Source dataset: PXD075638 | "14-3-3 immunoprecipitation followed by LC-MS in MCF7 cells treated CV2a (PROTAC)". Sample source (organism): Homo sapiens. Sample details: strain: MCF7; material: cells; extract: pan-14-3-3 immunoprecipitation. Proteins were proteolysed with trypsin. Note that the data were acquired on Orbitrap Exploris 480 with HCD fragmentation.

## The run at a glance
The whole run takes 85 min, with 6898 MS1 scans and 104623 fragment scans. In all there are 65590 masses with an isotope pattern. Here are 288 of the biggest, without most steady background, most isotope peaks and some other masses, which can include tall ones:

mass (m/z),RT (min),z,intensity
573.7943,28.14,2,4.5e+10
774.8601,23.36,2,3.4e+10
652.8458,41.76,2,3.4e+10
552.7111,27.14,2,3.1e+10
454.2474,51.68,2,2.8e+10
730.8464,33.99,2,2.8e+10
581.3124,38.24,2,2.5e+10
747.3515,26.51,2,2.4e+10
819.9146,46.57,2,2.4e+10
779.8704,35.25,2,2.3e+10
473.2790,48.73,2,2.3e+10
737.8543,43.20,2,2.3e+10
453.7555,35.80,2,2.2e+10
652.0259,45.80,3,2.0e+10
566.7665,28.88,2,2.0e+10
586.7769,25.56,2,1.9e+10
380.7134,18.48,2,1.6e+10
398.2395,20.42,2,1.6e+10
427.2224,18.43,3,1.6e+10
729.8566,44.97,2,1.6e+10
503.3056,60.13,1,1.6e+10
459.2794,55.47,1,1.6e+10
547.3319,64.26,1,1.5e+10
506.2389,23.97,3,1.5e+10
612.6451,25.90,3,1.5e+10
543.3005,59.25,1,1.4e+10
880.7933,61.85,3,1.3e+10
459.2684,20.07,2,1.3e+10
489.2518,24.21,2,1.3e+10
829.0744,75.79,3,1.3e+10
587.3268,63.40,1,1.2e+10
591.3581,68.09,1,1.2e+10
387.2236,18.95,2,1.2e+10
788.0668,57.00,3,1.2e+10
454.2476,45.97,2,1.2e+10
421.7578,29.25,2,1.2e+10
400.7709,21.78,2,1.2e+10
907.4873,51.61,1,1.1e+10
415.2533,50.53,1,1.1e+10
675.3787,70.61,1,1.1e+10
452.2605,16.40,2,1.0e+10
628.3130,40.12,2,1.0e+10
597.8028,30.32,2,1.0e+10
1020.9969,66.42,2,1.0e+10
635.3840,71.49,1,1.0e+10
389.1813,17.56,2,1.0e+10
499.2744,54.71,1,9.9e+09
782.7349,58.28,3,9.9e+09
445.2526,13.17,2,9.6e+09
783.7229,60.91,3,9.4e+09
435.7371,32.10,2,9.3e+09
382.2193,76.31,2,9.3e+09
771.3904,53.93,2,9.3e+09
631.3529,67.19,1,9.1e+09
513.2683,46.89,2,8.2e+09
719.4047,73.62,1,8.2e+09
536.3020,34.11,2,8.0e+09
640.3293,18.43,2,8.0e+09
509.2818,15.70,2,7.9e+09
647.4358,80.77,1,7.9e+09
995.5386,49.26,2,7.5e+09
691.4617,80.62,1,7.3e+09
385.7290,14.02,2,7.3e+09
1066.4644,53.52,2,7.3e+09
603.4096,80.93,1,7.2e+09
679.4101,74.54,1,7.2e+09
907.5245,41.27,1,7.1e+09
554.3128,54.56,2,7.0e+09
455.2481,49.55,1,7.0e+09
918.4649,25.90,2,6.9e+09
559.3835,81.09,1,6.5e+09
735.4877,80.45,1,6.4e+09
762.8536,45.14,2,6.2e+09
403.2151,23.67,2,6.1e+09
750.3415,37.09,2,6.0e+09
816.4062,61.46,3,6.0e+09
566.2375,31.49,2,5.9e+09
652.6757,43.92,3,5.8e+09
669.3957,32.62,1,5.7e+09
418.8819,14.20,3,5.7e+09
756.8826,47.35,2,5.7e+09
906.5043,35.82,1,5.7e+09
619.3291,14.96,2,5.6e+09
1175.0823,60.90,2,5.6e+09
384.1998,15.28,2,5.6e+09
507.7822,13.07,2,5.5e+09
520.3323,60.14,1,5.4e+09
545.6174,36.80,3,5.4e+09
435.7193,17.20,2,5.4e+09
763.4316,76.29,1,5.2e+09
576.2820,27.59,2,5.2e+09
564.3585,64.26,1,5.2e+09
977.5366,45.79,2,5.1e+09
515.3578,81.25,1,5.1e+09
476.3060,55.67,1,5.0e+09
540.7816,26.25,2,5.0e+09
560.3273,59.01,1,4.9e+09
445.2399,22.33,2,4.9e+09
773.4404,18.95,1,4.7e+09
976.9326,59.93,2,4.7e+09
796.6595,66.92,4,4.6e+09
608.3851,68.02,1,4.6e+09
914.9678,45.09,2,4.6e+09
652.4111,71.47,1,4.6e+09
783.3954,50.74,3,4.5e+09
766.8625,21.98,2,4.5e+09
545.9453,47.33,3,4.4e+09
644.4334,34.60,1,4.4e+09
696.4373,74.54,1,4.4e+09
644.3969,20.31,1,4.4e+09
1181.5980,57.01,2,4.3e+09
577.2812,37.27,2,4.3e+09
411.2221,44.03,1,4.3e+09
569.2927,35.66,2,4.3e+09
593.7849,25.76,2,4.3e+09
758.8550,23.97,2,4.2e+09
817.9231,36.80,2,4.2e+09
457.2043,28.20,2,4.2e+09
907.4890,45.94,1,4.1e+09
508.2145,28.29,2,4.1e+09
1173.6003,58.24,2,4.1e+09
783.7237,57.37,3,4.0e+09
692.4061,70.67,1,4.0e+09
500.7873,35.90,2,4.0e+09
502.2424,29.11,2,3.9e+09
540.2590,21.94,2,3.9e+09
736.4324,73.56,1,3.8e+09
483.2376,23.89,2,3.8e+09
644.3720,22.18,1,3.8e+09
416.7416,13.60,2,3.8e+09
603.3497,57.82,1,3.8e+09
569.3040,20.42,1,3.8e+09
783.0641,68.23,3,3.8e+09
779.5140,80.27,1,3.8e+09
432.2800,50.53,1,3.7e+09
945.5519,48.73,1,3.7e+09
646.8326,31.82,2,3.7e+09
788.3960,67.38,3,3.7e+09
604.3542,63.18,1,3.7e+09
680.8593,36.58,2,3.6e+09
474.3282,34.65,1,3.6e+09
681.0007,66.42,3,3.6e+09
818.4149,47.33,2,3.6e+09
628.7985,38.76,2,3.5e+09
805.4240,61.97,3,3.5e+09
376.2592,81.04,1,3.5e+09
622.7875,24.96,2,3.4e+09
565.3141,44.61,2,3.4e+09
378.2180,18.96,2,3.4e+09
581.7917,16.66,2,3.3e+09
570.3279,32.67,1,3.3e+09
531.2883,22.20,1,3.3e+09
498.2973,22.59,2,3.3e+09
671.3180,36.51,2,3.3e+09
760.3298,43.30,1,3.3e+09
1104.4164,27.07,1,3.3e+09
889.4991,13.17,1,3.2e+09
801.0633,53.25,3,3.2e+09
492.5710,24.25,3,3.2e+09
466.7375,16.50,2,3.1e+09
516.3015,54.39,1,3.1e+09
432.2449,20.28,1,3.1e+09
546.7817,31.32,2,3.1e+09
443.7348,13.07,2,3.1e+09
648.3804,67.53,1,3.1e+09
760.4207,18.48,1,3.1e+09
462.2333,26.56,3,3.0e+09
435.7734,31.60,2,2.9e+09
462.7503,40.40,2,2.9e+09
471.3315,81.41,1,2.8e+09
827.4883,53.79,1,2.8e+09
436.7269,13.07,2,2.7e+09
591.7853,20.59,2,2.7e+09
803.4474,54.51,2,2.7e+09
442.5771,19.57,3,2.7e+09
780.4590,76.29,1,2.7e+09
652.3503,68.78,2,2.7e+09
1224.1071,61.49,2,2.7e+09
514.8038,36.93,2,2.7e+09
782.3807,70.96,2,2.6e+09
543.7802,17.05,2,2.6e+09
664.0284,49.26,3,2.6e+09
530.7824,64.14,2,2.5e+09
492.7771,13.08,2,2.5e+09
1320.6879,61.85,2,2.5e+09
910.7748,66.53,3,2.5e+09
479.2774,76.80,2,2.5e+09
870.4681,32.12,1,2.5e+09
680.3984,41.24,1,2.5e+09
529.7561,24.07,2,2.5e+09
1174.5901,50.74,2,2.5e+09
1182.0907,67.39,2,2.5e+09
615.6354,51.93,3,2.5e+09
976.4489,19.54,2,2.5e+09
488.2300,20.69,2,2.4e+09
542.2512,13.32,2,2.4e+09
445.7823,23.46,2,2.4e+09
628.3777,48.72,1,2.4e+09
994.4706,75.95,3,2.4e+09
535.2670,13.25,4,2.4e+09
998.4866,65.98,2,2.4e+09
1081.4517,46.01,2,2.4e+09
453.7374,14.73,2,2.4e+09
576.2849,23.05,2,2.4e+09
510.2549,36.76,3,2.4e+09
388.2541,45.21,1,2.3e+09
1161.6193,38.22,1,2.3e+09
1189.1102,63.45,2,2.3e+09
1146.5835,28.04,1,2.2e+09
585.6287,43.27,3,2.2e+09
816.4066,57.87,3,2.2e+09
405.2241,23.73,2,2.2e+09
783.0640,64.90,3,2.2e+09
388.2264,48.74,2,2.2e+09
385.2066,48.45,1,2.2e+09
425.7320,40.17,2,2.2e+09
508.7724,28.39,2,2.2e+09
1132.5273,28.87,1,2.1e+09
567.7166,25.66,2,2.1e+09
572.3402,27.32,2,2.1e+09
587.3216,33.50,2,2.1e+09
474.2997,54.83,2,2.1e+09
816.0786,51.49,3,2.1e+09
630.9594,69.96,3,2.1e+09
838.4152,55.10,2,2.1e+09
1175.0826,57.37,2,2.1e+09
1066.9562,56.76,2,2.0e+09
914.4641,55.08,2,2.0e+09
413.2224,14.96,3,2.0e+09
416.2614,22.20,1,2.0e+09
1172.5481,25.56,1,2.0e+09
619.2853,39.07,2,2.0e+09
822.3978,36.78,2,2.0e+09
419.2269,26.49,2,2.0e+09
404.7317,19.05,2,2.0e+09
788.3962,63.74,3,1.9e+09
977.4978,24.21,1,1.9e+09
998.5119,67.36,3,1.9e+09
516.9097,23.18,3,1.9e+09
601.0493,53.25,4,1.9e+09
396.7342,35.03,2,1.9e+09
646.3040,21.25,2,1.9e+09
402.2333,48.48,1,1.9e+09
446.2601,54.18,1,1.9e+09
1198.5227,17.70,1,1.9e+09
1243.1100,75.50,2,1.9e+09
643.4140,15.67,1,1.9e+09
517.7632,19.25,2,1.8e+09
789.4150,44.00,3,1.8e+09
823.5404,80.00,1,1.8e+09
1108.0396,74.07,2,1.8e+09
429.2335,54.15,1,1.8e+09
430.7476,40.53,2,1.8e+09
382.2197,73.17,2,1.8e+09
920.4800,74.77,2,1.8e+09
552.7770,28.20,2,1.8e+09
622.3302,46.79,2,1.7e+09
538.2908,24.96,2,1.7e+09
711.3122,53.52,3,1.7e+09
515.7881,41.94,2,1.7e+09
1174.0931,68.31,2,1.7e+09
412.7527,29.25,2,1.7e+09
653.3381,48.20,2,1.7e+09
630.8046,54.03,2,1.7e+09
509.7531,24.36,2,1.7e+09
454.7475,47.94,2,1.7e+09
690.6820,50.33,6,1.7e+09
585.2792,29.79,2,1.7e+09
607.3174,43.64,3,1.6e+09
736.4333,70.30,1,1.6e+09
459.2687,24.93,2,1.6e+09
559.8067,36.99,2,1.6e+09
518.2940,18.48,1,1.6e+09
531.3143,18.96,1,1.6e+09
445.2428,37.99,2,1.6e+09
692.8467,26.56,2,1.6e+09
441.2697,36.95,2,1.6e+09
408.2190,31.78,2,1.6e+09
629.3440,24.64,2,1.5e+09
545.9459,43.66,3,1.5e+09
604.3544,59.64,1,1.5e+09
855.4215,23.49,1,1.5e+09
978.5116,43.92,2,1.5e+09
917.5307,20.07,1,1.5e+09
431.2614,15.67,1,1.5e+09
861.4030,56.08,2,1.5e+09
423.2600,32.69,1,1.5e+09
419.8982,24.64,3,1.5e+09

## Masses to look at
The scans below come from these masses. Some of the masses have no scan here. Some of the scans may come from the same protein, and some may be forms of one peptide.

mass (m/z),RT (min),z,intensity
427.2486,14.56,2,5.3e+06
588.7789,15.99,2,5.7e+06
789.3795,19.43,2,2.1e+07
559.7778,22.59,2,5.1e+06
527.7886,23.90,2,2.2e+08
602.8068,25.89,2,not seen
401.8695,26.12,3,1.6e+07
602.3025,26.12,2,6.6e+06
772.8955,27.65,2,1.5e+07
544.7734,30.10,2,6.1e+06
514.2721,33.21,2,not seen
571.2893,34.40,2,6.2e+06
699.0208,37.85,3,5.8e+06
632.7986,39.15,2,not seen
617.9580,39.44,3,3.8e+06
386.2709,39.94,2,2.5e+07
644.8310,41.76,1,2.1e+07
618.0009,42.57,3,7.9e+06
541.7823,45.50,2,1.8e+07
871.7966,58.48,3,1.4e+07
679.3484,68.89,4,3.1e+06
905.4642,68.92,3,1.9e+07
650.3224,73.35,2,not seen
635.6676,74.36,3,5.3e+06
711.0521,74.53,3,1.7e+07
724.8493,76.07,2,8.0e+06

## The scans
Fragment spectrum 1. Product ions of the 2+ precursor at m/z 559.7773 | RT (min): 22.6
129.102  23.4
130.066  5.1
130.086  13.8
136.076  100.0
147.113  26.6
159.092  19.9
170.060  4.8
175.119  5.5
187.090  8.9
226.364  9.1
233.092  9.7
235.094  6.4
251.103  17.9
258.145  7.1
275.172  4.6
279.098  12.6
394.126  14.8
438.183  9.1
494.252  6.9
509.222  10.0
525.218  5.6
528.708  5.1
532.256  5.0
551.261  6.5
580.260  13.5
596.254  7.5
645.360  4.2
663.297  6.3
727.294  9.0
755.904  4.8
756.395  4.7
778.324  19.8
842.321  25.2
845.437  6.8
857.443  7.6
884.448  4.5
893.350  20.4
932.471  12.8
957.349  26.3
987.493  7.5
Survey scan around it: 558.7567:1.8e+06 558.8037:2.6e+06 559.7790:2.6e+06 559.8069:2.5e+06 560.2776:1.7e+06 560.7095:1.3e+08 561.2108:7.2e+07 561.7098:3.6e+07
Peak assignments:
147.113 y1
845.437 y7
932.471 y8
129.102 y1-H2O
130.086 y1-NH3
842.321 b7-NH3
551.261 precursor-NH3++
159.092 imm(W)
Proposed sequence: WSEQEQAIK (0.90)
Source protein: Protein tyrosine phosphatase domain-containing protein 1 (PTPDC1, A2A3K4)
Likely also present: YDDM(ox)AAC(cam)MK (2+), giving b2 279.098, b3 394.126, y3 438.183, y4 509.222, y5 580.260, y6 727.294, y8 957.349

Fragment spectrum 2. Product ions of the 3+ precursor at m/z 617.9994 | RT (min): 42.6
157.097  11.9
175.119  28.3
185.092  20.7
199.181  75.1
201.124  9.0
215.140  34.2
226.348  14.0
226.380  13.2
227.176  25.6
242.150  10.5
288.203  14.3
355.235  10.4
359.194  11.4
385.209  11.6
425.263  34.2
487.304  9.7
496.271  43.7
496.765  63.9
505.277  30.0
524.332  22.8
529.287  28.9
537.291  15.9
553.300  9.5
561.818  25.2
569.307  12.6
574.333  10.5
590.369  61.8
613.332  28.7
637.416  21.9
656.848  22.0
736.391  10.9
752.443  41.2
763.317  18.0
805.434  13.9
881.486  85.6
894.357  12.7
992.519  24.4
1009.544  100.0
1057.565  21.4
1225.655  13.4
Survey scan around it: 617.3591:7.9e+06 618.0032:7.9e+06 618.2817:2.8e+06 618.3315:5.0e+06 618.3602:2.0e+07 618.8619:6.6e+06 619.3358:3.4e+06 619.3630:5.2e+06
Peak assignments:
175.119 y1
487.304 y4
574.333 y5
1057.565 y10
529.287 y10++
1225.655 y12
613.332 y12++
656.848 y13++
805.434 y16++
537.291 y16+++
215.140 a2
Proposed sequence: ELPSLSPAPDTGLSPSKR (0.90)
Source protein: Phosphatidylinositol 4-kinase beta (PI4KB, Q9UBF8)
Likely also present: LLQEDLVHIR (2+), giving b2 227.176, y2 288.203, b3 355.235, y3 425.263, y4 524.332, y5 637.416, y6 752.443, y7 881.486, y8 1009.544

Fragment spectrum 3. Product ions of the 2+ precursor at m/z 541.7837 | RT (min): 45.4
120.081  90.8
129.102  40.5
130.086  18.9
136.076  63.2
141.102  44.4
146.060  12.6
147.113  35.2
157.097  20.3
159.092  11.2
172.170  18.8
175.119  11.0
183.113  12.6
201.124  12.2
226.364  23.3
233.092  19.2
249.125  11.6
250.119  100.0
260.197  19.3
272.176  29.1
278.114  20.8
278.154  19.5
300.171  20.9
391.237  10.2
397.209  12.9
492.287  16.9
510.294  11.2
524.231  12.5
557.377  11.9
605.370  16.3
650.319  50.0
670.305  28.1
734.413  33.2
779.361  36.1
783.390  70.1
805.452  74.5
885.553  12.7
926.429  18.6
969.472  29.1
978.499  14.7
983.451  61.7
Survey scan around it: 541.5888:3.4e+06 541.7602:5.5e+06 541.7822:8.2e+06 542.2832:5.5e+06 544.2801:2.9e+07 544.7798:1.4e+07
Peak assignments:
147.113 y1
278.154 y2
391.237 y3
492.287 y4
605.370 y5
734.413 y6
805.452 y7
278.114 b2
129.102 y1-H2O
130.086 y1-NH3
250.119 a2
136.076 imm(Y)
Proposed sequence: NYAELTIMK (0.99)
Source protein: CLIP-associating protein 1 (CLASP1, Q7Z460)
Likely also present: VGFEGMSDLK (2+), giving b2 157.097, y2 260.197, y6 650.319, y7 779.361, y8 926.429, y9 983.451

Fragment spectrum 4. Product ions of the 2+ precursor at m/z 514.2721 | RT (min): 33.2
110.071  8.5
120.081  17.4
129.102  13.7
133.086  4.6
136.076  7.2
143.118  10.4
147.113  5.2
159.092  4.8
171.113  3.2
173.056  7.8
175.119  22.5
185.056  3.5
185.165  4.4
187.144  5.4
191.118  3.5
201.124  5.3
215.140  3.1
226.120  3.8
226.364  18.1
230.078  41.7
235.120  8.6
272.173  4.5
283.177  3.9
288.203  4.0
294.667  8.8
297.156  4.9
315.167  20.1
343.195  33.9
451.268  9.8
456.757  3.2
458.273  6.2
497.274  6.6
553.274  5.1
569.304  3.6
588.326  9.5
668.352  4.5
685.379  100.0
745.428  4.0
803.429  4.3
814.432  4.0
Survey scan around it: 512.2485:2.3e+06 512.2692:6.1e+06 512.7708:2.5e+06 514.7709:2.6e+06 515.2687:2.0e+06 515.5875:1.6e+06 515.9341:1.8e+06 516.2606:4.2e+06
Peak assignments:
175.119 y1
288.203 y2
451.268 y3
588.326 y4
294.667 y4++
685.379 y5
343.195 y5++
456.757 y8++
173.056 b2
230.078 b3
668.352 y5-NH3
143.118 internal GI-CO
171.113 internal GI
235.120 internal PH
110.071 imm(H)
136.076 imm(Y)
Proposed sequence: N(deam)GGIPHYLR (0.99)
Source protein: CLIP-associating protein 1 (CLASP1, Q7Z460)

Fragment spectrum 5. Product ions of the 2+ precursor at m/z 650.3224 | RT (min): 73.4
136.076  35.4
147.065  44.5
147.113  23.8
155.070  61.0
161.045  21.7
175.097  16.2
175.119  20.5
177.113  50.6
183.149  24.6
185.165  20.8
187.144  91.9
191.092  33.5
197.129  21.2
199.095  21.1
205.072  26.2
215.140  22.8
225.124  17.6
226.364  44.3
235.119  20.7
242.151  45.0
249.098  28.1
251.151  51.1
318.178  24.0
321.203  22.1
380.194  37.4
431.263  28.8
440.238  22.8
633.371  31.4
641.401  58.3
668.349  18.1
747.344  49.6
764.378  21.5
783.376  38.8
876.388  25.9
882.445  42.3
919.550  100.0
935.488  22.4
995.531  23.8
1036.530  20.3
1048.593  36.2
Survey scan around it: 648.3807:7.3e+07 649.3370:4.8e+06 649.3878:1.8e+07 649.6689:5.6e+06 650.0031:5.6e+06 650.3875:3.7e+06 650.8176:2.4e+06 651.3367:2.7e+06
Peak assignments:
175.119 y1
747.344 y5
225.124 b2
197.129 a2
Proposed sequence: (pyro)-QLQSIWEQER (0.90)
Source protein: Phosphatidylinositol 4-kinase beta (PI4KB, Q9UBF8)

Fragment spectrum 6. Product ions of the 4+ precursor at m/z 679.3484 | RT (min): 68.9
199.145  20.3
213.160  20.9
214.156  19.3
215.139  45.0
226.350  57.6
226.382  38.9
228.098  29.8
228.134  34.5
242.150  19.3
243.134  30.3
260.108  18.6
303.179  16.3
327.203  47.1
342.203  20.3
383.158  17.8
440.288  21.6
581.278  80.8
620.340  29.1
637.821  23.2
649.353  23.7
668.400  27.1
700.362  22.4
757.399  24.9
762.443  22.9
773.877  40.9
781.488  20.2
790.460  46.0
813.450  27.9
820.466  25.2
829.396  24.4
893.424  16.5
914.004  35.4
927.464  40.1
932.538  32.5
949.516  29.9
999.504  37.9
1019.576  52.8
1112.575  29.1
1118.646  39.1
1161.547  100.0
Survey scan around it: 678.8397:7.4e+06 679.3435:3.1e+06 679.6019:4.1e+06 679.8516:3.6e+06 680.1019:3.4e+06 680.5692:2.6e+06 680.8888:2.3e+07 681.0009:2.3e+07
Peak assignments:
620.340 y6
757.399 y7
1161.547 y10
581.278 y10++
637.821 y11++
773.877 y14++
199.145 b2
327.203 b3
440.288 b4
668.400 b6
781.488 b7
829.396 y15-NH3++
893.424 y16-NH3++
342.203 internal IVE
Proposed sequence: VVQIVEIMQQGSQLPC(cam)FHGSSTIR (0.90)
Source protein: Phosphatidylinositol 4-kinase beta (PI4KB, Q9UBF8)

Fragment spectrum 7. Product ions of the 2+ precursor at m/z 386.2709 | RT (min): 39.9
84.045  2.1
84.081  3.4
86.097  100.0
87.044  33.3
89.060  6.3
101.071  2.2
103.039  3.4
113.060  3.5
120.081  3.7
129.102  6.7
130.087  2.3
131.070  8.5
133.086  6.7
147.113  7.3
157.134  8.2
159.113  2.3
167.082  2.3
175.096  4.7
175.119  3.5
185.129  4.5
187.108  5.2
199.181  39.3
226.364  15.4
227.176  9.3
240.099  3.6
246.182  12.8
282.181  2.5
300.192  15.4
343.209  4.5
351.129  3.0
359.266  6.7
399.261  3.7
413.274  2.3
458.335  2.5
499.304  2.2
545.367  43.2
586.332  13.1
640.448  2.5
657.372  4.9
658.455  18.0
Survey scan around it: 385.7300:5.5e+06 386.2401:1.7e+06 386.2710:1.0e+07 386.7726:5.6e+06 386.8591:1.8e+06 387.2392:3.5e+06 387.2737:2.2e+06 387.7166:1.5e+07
Peak assignments:
147.113 y1
246.182 y2
359.266 y3
458.335 y4
545.367 y5
658.455 y6
227.176 b2
413.274 b4
129.102 y1-H2O
130.087 y1-NH3
199.181 a2
159.113 internal SV-CO
187.108 internal SV
282.181 internal LSV-H2O
300.192 internal LSV
399.261 internal SVIV
84.081 imm(K-NH3)
86.097 imm(L/I)
Proposed sequence: LLSVIVK (0.98)
Source protein: Phosphatidylinositol 4-kinase beta (PI4KB, Q9UBF8) (or a close relative)

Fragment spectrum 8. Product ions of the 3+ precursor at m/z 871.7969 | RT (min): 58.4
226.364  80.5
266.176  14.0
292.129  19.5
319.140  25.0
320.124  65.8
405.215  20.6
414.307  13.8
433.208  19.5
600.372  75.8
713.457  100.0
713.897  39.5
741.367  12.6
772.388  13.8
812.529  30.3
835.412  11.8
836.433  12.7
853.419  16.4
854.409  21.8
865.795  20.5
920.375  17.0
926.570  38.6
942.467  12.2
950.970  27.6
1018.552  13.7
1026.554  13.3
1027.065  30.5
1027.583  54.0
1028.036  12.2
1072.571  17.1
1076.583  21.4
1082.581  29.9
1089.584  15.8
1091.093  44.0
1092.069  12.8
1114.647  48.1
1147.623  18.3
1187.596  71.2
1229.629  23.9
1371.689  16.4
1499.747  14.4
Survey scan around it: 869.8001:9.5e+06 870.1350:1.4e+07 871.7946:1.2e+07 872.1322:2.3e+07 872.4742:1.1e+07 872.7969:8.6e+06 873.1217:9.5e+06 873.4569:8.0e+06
Peak assignments:
713.897 y13++
1187.596 b11
865.795 precursor-H2O+++
Proposed sequence: EQPAPNHRGSLPVTTIFSGPKHSR (0.15); alternatively GALQQGEAFQRALESELQQLR(me)AR (0.15); alternatively GALQQGEAFQRALESE(me)LQQLRAR (0.10); alternatively GALQQGEAFQR(me)ALESELQQLRAR (0.05)

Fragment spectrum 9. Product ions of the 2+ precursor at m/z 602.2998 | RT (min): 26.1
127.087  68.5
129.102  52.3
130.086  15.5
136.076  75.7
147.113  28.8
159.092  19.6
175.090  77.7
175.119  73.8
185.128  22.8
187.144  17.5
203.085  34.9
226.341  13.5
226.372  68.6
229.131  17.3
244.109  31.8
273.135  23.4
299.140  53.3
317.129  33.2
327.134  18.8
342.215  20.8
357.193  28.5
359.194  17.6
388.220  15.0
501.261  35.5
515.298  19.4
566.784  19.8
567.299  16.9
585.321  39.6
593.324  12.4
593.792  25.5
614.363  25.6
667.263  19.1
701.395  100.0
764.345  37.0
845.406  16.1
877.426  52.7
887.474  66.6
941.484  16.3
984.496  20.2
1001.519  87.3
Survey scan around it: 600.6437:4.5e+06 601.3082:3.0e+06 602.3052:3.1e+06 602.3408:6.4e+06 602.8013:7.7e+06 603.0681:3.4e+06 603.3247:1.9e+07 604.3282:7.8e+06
Peak assignments:
147.113 y1
359.194 y3
515.298 y4
614.363 y5
701.395 y6
887.474 y7
1001.519 y8
501.261 y8++
566.784 y9++
203.085 b2
317.129 b3
845.406 b7
129.102 y1-H2O
130.086 y1-NH3
984.496 y8-NH3
175.090 a2
593.792 precursor-NH3++
159.092 imm(W)
Proposed sequence: AMNWSVRPDK (0.99)
Source protein: DDB1- and CUL4-associated factor 7 (DCAF7, P61962)

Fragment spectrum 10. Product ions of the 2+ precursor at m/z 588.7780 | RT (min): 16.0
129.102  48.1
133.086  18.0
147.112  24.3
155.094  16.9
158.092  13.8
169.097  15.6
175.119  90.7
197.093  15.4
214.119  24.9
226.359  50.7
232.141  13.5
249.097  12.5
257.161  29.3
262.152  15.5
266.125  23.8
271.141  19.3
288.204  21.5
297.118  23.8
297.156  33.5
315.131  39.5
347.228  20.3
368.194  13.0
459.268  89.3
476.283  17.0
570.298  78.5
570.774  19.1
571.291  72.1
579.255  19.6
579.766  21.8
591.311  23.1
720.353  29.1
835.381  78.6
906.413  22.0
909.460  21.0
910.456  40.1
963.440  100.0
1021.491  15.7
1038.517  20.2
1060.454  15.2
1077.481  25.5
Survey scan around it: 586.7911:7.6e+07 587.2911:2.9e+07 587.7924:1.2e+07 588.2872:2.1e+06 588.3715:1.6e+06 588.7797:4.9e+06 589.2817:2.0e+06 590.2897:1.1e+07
Peak assignments:
175.119 y1
262.152 y2
476.283 y4
591.311 y5
720.353 y6
835.381 y7
906.413 y8
963.440 y9
1077.481 y10
214.119 b2
271.141 b3
158.092 y1-NH3
1060.454 y10-NH3
197.093 b2-NH3
Proposed sequence: VNGADEDTISR (0.99)
Source protein: Mitogen-activated protein kinase kinase kinase 5 (MAP3K5, Q99683)

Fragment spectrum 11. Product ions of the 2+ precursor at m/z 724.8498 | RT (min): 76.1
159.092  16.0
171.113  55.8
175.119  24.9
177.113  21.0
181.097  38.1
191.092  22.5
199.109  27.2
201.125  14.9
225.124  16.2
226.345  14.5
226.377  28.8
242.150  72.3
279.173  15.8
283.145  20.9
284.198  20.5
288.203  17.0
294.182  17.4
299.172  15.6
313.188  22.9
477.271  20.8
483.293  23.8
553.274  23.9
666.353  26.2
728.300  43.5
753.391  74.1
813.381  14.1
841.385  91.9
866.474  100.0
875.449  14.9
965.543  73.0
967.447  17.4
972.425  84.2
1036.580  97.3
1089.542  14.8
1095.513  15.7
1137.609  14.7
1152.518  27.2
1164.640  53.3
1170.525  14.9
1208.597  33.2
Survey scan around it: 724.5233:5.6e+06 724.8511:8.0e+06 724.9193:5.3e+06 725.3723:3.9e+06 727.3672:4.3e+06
Peak assignments:
279.173 y2
477.271 y4
728.300 b7
841.385 b8
972.425 b9
1170.525 b11
1152.518 b11-H2O
Proposed sequence: FDHGAEAIMPTIF (0.80)
Source protein: CLIP-associating protein 1 (CLASP1, Q7Z460), if the peptide is right

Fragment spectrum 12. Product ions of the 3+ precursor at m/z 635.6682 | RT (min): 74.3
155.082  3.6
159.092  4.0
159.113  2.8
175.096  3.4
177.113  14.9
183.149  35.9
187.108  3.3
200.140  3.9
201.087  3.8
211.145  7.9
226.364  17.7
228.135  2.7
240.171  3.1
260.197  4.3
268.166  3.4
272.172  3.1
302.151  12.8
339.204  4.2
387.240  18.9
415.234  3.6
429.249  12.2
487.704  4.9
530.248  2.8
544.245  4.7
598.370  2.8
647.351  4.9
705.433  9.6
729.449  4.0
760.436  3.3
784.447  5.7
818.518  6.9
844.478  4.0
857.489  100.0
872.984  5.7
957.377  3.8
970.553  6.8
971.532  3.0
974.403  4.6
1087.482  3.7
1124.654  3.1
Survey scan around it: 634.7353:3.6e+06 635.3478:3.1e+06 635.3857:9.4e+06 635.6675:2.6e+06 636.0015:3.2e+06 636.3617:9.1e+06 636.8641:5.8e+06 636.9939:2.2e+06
Peak assignments:
260.197 y2
705.433 y6
818.518 y7
729.449 y12++
844.478 y14++
872.984 y15++
974.403 b8
487.704 b8++
1087.482 b9
544.245 b9++
957.377 b8-NH3
Proposed sequence: C(cam)GDDLRQELLAFQVLK (0.90)
Source protein: Phosphatidylinositol 4-kinase beta (PI4KB, Q9UBF8)

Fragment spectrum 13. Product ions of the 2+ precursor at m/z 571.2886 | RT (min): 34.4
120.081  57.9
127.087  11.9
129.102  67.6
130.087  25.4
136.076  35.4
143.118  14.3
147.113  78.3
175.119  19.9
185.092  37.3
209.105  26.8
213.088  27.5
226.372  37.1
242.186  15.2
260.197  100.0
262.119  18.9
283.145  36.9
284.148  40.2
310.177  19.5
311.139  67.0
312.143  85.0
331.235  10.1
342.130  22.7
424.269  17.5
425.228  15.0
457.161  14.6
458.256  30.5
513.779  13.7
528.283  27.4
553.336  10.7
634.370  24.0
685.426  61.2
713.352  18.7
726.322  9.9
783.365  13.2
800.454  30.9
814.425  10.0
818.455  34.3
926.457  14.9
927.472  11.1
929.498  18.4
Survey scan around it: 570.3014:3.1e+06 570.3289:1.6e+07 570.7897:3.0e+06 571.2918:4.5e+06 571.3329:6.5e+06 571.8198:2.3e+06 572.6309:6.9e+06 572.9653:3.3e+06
Peak assignments:
147.113 y1
260.197 y2
331.235 y3
685.426 y7
800.454 y8
929.498 y9
513.779 y10++
213.088 b2
342.130 b3
457.161 b4
129.102 y1-H2O
130.087 y1-NH3
242.186 y2-H2O
185.092 a2
Proposed sequence: DPEDPSAVALK (0.99)
Source protein: Phosphatidylinositol 4-kinase beta (PI4KB, Q9UBF8)

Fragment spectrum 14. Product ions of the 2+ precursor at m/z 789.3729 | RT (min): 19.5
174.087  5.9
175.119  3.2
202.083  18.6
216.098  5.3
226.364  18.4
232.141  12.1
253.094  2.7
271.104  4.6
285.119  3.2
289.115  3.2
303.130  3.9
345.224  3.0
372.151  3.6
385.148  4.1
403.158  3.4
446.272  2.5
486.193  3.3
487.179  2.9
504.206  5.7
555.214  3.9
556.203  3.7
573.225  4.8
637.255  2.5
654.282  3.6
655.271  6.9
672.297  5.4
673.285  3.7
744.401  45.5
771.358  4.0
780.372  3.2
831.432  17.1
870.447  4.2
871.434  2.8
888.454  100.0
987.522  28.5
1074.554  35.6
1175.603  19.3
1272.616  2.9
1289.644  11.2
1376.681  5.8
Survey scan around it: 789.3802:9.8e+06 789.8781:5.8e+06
Peak assignments:
175.119 y1
232.141 y2
345.224 y3
446.272 y4
744.401 y7
831.432 y8
888.454 y9
987.522 y10
1074.554 y11
1175.603 y12
1289.644 y13
1376.681 y14
202.083 b2
289.115 b3
403.158 b4
504.206 b5
870.447 y9-H2O
871.434 y9-NH3
1272.616 y13-NH3
271.104 b3-H2O
385.148 b4-H2O
486.193 b5-H2O
487.179 b5-NH3
573.225 b6-H2O
672.297 b7-H2O
673.285 b7-NH3
174.087 a2
780.372 precursor-H2O++
216.098 internal NT
285.119 internal SNT-H2O
303.130 internal SNT
Proposed sequence: NSSNTSVGSPSNTIGR (0.90)
Source protein: CLIP-associating protein 1 (CLASP1, Q7Z460)

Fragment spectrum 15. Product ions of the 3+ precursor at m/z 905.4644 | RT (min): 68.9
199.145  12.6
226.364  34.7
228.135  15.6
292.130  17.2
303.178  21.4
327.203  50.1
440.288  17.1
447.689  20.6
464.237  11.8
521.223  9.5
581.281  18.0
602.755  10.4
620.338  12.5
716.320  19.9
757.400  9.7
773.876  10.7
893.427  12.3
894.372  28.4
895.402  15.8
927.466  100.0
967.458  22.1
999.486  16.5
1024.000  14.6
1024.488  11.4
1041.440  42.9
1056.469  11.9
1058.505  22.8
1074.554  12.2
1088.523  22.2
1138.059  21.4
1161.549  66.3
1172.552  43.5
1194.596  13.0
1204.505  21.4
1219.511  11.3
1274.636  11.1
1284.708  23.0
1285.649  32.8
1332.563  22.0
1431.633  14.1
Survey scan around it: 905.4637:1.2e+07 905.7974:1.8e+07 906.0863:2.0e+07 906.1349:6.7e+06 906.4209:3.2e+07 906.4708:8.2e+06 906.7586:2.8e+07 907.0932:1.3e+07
The same neutral mass as scan 6, at another charge and at about the same time. The peaks in common include scan 6's b2, b3, b4, y6, y7, y10, y10++ and y14++.
Peak assignments:
620.338 y6
757.400 y7
1161.549 y10
581.281 y10++
1274.636 y11
773.876 y14++
967.458 y17++
1024.000 y18++
1088.523 y19++
1138.059 y20++
1194.596 y21++
199.145 b2
327.203 b3
440.288 b4
893.427 y16-NH3++
Proposed sequence: VVQIVEIMQQGSQLPC(cam)FHGSSTIR (0.90)
Source protein: Phosphatidylinositol 4-kinase beta (PI4KB, Q9UBF8)

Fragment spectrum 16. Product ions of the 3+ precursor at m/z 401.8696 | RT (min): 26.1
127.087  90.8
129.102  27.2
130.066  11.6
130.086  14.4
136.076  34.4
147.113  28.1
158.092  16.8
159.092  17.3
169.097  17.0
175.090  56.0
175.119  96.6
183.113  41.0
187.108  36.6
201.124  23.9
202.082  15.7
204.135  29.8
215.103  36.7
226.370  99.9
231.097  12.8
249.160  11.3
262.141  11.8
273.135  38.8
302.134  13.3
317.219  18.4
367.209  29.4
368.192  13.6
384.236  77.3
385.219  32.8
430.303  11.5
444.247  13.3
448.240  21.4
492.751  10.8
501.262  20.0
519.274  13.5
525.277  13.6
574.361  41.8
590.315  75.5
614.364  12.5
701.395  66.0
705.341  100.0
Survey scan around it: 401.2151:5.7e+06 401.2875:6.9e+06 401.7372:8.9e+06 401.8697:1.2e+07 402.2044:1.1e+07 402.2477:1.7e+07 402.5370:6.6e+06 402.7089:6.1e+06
The same neutral mass as scan 9, in a different charge state and at about the same time. Shared peaks include that scan's y1, y5, y6 and y8++.
Peak assignments:
147.113 y1
262.141 y2
614.364 y5
701.395 y6
444.247 y7++
501.262 y8++
129.102 y1-H2O
130.086 y1-NH3
492.751 y8-NH3++
175.090 a2
159.092 imm(W)
Proposed sequence: AMNWSVRPDK (0.99)
Source protein: DDB1- and CUL4-associated factor 7 (DCAF7, P61962)

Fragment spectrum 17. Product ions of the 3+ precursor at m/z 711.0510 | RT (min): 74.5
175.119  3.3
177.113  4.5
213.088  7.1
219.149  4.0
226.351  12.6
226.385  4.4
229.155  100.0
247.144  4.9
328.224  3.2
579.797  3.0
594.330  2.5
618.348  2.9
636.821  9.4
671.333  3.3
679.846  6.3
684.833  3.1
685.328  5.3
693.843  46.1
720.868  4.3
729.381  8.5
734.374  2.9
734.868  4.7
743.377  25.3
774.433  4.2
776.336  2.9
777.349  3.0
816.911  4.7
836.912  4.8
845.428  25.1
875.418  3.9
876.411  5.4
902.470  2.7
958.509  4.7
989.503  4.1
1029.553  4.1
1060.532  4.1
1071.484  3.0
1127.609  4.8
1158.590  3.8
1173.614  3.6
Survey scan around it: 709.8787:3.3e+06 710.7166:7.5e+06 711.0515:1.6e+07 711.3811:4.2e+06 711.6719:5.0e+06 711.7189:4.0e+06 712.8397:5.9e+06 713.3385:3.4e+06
Peak assignments:
1029.553 y9
1158.590 b10
Proposed sequence: LEQEILDFIGNNESPRKK via the M+1 peak (0.50)
Source protein: R3H domain-containing protein 1 (R3HDM1, Q15032), if the peptide is right

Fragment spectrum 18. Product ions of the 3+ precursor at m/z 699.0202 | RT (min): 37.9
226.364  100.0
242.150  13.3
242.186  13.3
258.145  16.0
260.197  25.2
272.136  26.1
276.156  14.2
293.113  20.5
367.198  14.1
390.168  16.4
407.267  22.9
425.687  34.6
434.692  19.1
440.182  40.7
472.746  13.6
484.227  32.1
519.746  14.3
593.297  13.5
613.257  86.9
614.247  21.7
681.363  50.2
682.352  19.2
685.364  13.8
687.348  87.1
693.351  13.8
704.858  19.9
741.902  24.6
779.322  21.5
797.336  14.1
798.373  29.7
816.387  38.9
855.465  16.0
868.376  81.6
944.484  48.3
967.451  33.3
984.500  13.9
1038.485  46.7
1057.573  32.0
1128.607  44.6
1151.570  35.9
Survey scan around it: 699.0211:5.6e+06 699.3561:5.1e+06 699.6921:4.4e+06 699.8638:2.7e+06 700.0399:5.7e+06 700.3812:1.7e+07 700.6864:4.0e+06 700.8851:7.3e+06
Peak assignments:
276.156 y2
687.348 y5
816.387 y6
944.484 y7
472.746 y7++
1057.573 y8
1128.607 y9
741.902 y13++
272.136 b2
613.257 b5
797.336 b7
868.376 b8
434.692 b8++
967.451 b9
484.227 b9++
1038.485 b10
519.746 b10++
1151.570 b11
704.858 b13++
258.145 y2-H2O
798.373 y6-H2O
390.168 b7-H2O++
425.687 b8-H2O++
693.351 precursor-NH3+++
242.150 internal AVA
242.186 internal LK
Proposed sequence: RDPEDPSAVALKEPWQEK (0.99)
Source protein: Phosphatidylinositol 4-kinase beta (PI4KB, Q9UBF8)

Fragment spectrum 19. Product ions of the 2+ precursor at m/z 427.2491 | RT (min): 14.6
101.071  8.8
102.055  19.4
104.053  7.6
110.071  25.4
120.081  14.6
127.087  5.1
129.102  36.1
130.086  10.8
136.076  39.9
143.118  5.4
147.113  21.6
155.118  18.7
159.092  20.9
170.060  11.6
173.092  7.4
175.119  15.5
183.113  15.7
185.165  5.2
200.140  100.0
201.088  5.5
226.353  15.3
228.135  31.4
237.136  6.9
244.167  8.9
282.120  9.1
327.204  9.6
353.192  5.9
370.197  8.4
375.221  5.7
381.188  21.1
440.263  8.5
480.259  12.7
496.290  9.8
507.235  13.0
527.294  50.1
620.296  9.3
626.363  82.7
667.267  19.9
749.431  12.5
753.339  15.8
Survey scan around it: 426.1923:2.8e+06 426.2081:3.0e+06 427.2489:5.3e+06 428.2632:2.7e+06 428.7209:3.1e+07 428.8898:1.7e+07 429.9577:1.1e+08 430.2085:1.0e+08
Peak assignments:
147.113 y1
440.263 y4
527.294 y5
626.363 y6
228.135 b2
327.204 b3
129.102 y1-H2O
130.086 y1-NH3
200.140 a2
237.136 internal HV
282.120 internal SGH
381.188 internal VSGH
110.071 imm(H)
Proposed sequence: NLVSGHVK (0.98)
Source protein: DDB1- and CUL4-associated factor 7 (DCAF7, P61962)

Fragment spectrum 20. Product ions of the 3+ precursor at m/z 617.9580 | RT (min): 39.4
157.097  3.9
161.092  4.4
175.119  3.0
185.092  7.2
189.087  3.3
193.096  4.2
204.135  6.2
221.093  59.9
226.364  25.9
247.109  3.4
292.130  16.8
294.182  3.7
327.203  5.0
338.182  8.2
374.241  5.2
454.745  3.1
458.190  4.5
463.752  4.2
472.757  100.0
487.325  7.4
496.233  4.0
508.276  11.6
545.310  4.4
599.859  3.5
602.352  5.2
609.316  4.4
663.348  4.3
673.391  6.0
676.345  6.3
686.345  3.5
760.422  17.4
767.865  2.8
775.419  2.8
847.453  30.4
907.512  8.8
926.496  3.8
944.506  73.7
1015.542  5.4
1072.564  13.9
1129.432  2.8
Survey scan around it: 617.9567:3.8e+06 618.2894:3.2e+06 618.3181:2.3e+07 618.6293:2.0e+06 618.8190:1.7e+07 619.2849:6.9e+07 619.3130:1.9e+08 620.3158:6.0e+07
Peak assignments:
175.119 y1
338.182 y2
663.348 y5
686.345 y11++
189.087 b2
161.092 a2
Proposed sequence: TSEYFSLSHHPLDYR (0.90)
Source protein: Semaphorin-3C (SEMA3C, Q99985)
Likely also present: YGAPSSADLGLGK (2+), giving y2 204.135, b2 221.093, b3 292.130, y4 374.241, y5 487.325, y6 602.352, y7 673.391, y8 760.422, y9 847.453, y10 944.506, y11 1015.542, y12 1072.564

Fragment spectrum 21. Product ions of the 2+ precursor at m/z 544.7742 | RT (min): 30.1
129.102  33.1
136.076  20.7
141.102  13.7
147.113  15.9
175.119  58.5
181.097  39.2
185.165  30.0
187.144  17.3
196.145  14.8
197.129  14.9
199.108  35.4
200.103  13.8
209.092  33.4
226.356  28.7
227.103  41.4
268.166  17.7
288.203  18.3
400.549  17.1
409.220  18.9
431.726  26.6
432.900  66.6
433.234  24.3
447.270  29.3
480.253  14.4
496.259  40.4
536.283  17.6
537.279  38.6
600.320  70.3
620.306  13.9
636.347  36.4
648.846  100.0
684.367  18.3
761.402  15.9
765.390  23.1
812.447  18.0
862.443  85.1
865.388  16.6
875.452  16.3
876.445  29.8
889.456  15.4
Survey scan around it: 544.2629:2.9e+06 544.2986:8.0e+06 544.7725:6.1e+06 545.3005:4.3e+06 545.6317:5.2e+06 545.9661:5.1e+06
Peak assignments:
175.119 y1
409.220 y3
537.279 y4
636.347 y5
765.390 y6
862.443 y7
431.726 y7++
480.253 y8++
227.103 b2
209.092 b2-H2O
199.108 a2
Proposed sequence: EPPEVQSFR (0.99)
Source protein: Protein KIBRA (WWC1, Q8IX03)

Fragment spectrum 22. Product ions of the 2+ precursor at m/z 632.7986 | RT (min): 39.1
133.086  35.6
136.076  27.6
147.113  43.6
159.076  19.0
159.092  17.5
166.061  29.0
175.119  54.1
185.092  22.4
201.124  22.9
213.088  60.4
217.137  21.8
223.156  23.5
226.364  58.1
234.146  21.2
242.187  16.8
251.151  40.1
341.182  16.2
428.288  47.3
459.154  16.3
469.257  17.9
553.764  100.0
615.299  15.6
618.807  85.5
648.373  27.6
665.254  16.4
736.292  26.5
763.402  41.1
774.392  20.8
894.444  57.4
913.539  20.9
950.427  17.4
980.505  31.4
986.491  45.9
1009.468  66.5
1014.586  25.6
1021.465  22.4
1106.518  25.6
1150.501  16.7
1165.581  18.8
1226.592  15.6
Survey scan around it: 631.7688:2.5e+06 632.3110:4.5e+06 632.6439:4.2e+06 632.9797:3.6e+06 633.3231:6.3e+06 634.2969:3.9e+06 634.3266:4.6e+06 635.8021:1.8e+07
Peak assignments:
147.113 y1
428.288 y4
648.373 y6
763.402 y7
894.444 y8
1009.468 y9
1106.518 y10
553.764 y10++
159.076 b2
242.187 y2-H2O
459.154 internal PDMD
136.076 imm(Y)
Proposed sequence: ASPDMDGYPALK (0.99)
Source protein: Protein KIBRA (WWC1, Q8IX03)

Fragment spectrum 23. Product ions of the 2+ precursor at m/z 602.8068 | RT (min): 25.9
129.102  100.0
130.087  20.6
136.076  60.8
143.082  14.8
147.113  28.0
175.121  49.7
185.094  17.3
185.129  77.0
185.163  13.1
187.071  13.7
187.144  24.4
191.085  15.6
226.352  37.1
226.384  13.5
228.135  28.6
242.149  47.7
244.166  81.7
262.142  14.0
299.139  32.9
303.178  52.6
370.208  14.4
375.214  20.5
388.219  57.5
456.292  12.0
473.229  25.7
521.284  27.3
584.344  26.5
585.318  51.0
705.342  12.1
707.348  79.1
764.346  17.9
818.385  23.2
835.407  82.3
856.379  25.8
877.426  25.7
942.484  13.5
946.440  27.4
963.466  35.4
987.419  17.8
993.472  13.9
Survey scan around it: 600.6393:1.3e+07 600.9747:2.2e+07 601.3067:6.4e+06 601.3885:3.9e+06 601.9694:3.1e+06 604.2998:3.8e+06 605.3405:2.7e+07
Peak assignments:
175.121 y1
303.178 y2
521.284 y4
707.348 y6
835.407 y7
963.466 y8
242.149 b3
370.208 b4
818.385 y7-NH3
946.440 y8-NH3
473.229 y8-H2O++
Proposed sequence: GALQQGEAFQR (0.99)
Source protein: Pre-B-cell leukemia transcription factor-interacting protein 1 (PBXIP1, Q96AQ6)

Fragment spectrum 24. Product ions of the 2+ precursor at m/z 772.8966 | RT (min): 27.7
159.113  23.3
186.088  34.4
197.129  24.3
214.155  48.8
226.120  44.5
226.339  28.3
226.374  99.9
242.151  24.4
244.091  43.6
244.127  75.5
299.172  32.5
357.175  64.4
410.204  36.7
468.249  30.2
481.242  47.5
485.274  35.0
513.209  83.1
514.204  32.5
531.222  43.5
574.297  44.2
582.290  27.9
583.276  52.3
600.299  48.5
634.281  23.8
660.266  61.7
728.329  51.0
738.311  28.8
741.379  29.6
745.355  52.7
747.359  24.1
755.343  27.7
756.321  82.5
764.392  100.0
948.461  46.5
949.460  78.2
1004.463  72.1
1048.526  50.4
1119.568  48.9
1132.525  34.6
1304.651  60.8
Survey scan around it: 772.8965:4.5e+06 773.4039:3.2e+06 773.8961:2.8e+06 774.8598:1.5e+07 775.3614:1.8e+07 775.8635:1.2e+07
Peak assignments:
948.461 y9
242.151 b2
299.172 b3
410.204 b4-NH3
481.242 b5-NH3
214.155 a2
764.392 precursor-NH3++
Proposed sequence: QLGQAVNTAQGC(cam)GLK (0.60)
Source protein: Protein KIBRA (WWC1, Q8IX03), if the peptide is right

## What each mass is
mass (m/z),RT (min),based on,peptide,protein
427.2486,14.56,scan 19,NLVSGHVK,DCAF7
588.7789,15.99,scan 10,VNGADEDTISR,MAP3K5
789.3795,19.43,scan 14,NSSNTSVGSPSNTIGR,CLASP1
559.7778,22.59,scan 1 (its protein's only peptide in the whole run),WSEQEQAIK,PTPDC1 (rests on one peptide)
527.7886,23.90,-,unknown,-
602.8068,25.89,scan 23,GALQQGEAFQR,PBXIP1
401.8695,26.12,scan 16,AMNWSVRPDK,DCAF7
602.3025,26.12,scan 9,AMNWSVRPDK,DCAF7
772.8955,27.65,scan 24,QLGQAVNTAQGC(cam)GLK (uncertain),"WWC1, if the peptide is right"
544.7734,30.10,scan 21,EPPEVQSFR,WWC1
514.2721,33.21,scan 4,N(deam)GGIPHYLR,CLASP1
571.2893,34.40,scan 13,DPEDPSAVALK,PI4KB
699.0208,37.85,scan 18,RDPEDPSAVALKEPWQEK,PI4KB
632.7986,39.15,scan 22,ASPDMDGYPALK,WWC1
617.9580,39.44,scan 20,TSEYFSLSHHPLDYR,SEMA3C
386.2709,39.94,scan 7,LLSVIVK,PI4KB (or a close relative)
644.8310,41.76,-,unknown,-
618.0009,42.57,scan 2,ELPSLSPAPDTGLSPSKR,PI4KB
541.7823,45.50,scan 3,NYAELTIMK,CLASP1
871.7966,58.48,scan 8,EQPAPNHRGSLPVTTIFSGPKHSR (only a guess),-
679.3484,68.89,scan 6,VVQIVEIMQQGSQLPC(cam)FHGSSTIR,PI4KB
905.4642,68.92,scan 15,VVQIVEIMQQGSQLPC(cam)FHGSSTIR,PI4KB
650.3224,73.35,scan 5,(pyro)-QLQSIWEQER,PI4KB
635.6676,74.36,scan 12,C(cam)GDDLRQELLAFQVLK,PI4KB
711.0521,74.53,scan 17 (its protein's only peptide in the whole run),LEQEILDFIGNNESPRKK via the M+1 peak (uncertain),"R3HDM1, if the peptide is right (rests on one peptide)"
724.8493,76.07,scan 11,FDHGAEAIMPTIF (uncertain),"CLASP1, if the peptide is right"

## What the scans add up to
- Scans 2, 5, 6, 7, 12, 13, 15 and 18: 7 peptides of Phosphatidylinositol 4-kinase beta (PI4KB, Q9UBF8). These scans cover residues 253-270, 523-540, 558-590 and 747-770 of its 816 residues. 1 of the peptides could also come from a close relative.
- Scans 3, 4 and 14: 3 peptides of CLIP-associating protein 1 (CLASP1, Q7Z460). These scans cover residues 844-852, 1083-1098 and 1383-1391 of its 1538 residues. Scan 11 may belong here too.
- Scans 9, 16 and 19: 2 peptides of DDB1- and CUL4-associated factor 7 (DCAF7, P61962). These scans cover residues 21-30 and 160-167 of its 342 residues.
- Scans 21 and 22: 2 peptides of Protein KIBRA (WWC1, Q8IX03). These scans cover residues 875-886 and 1084-1092 of its 1113 residues. Scan 24 may belong here too.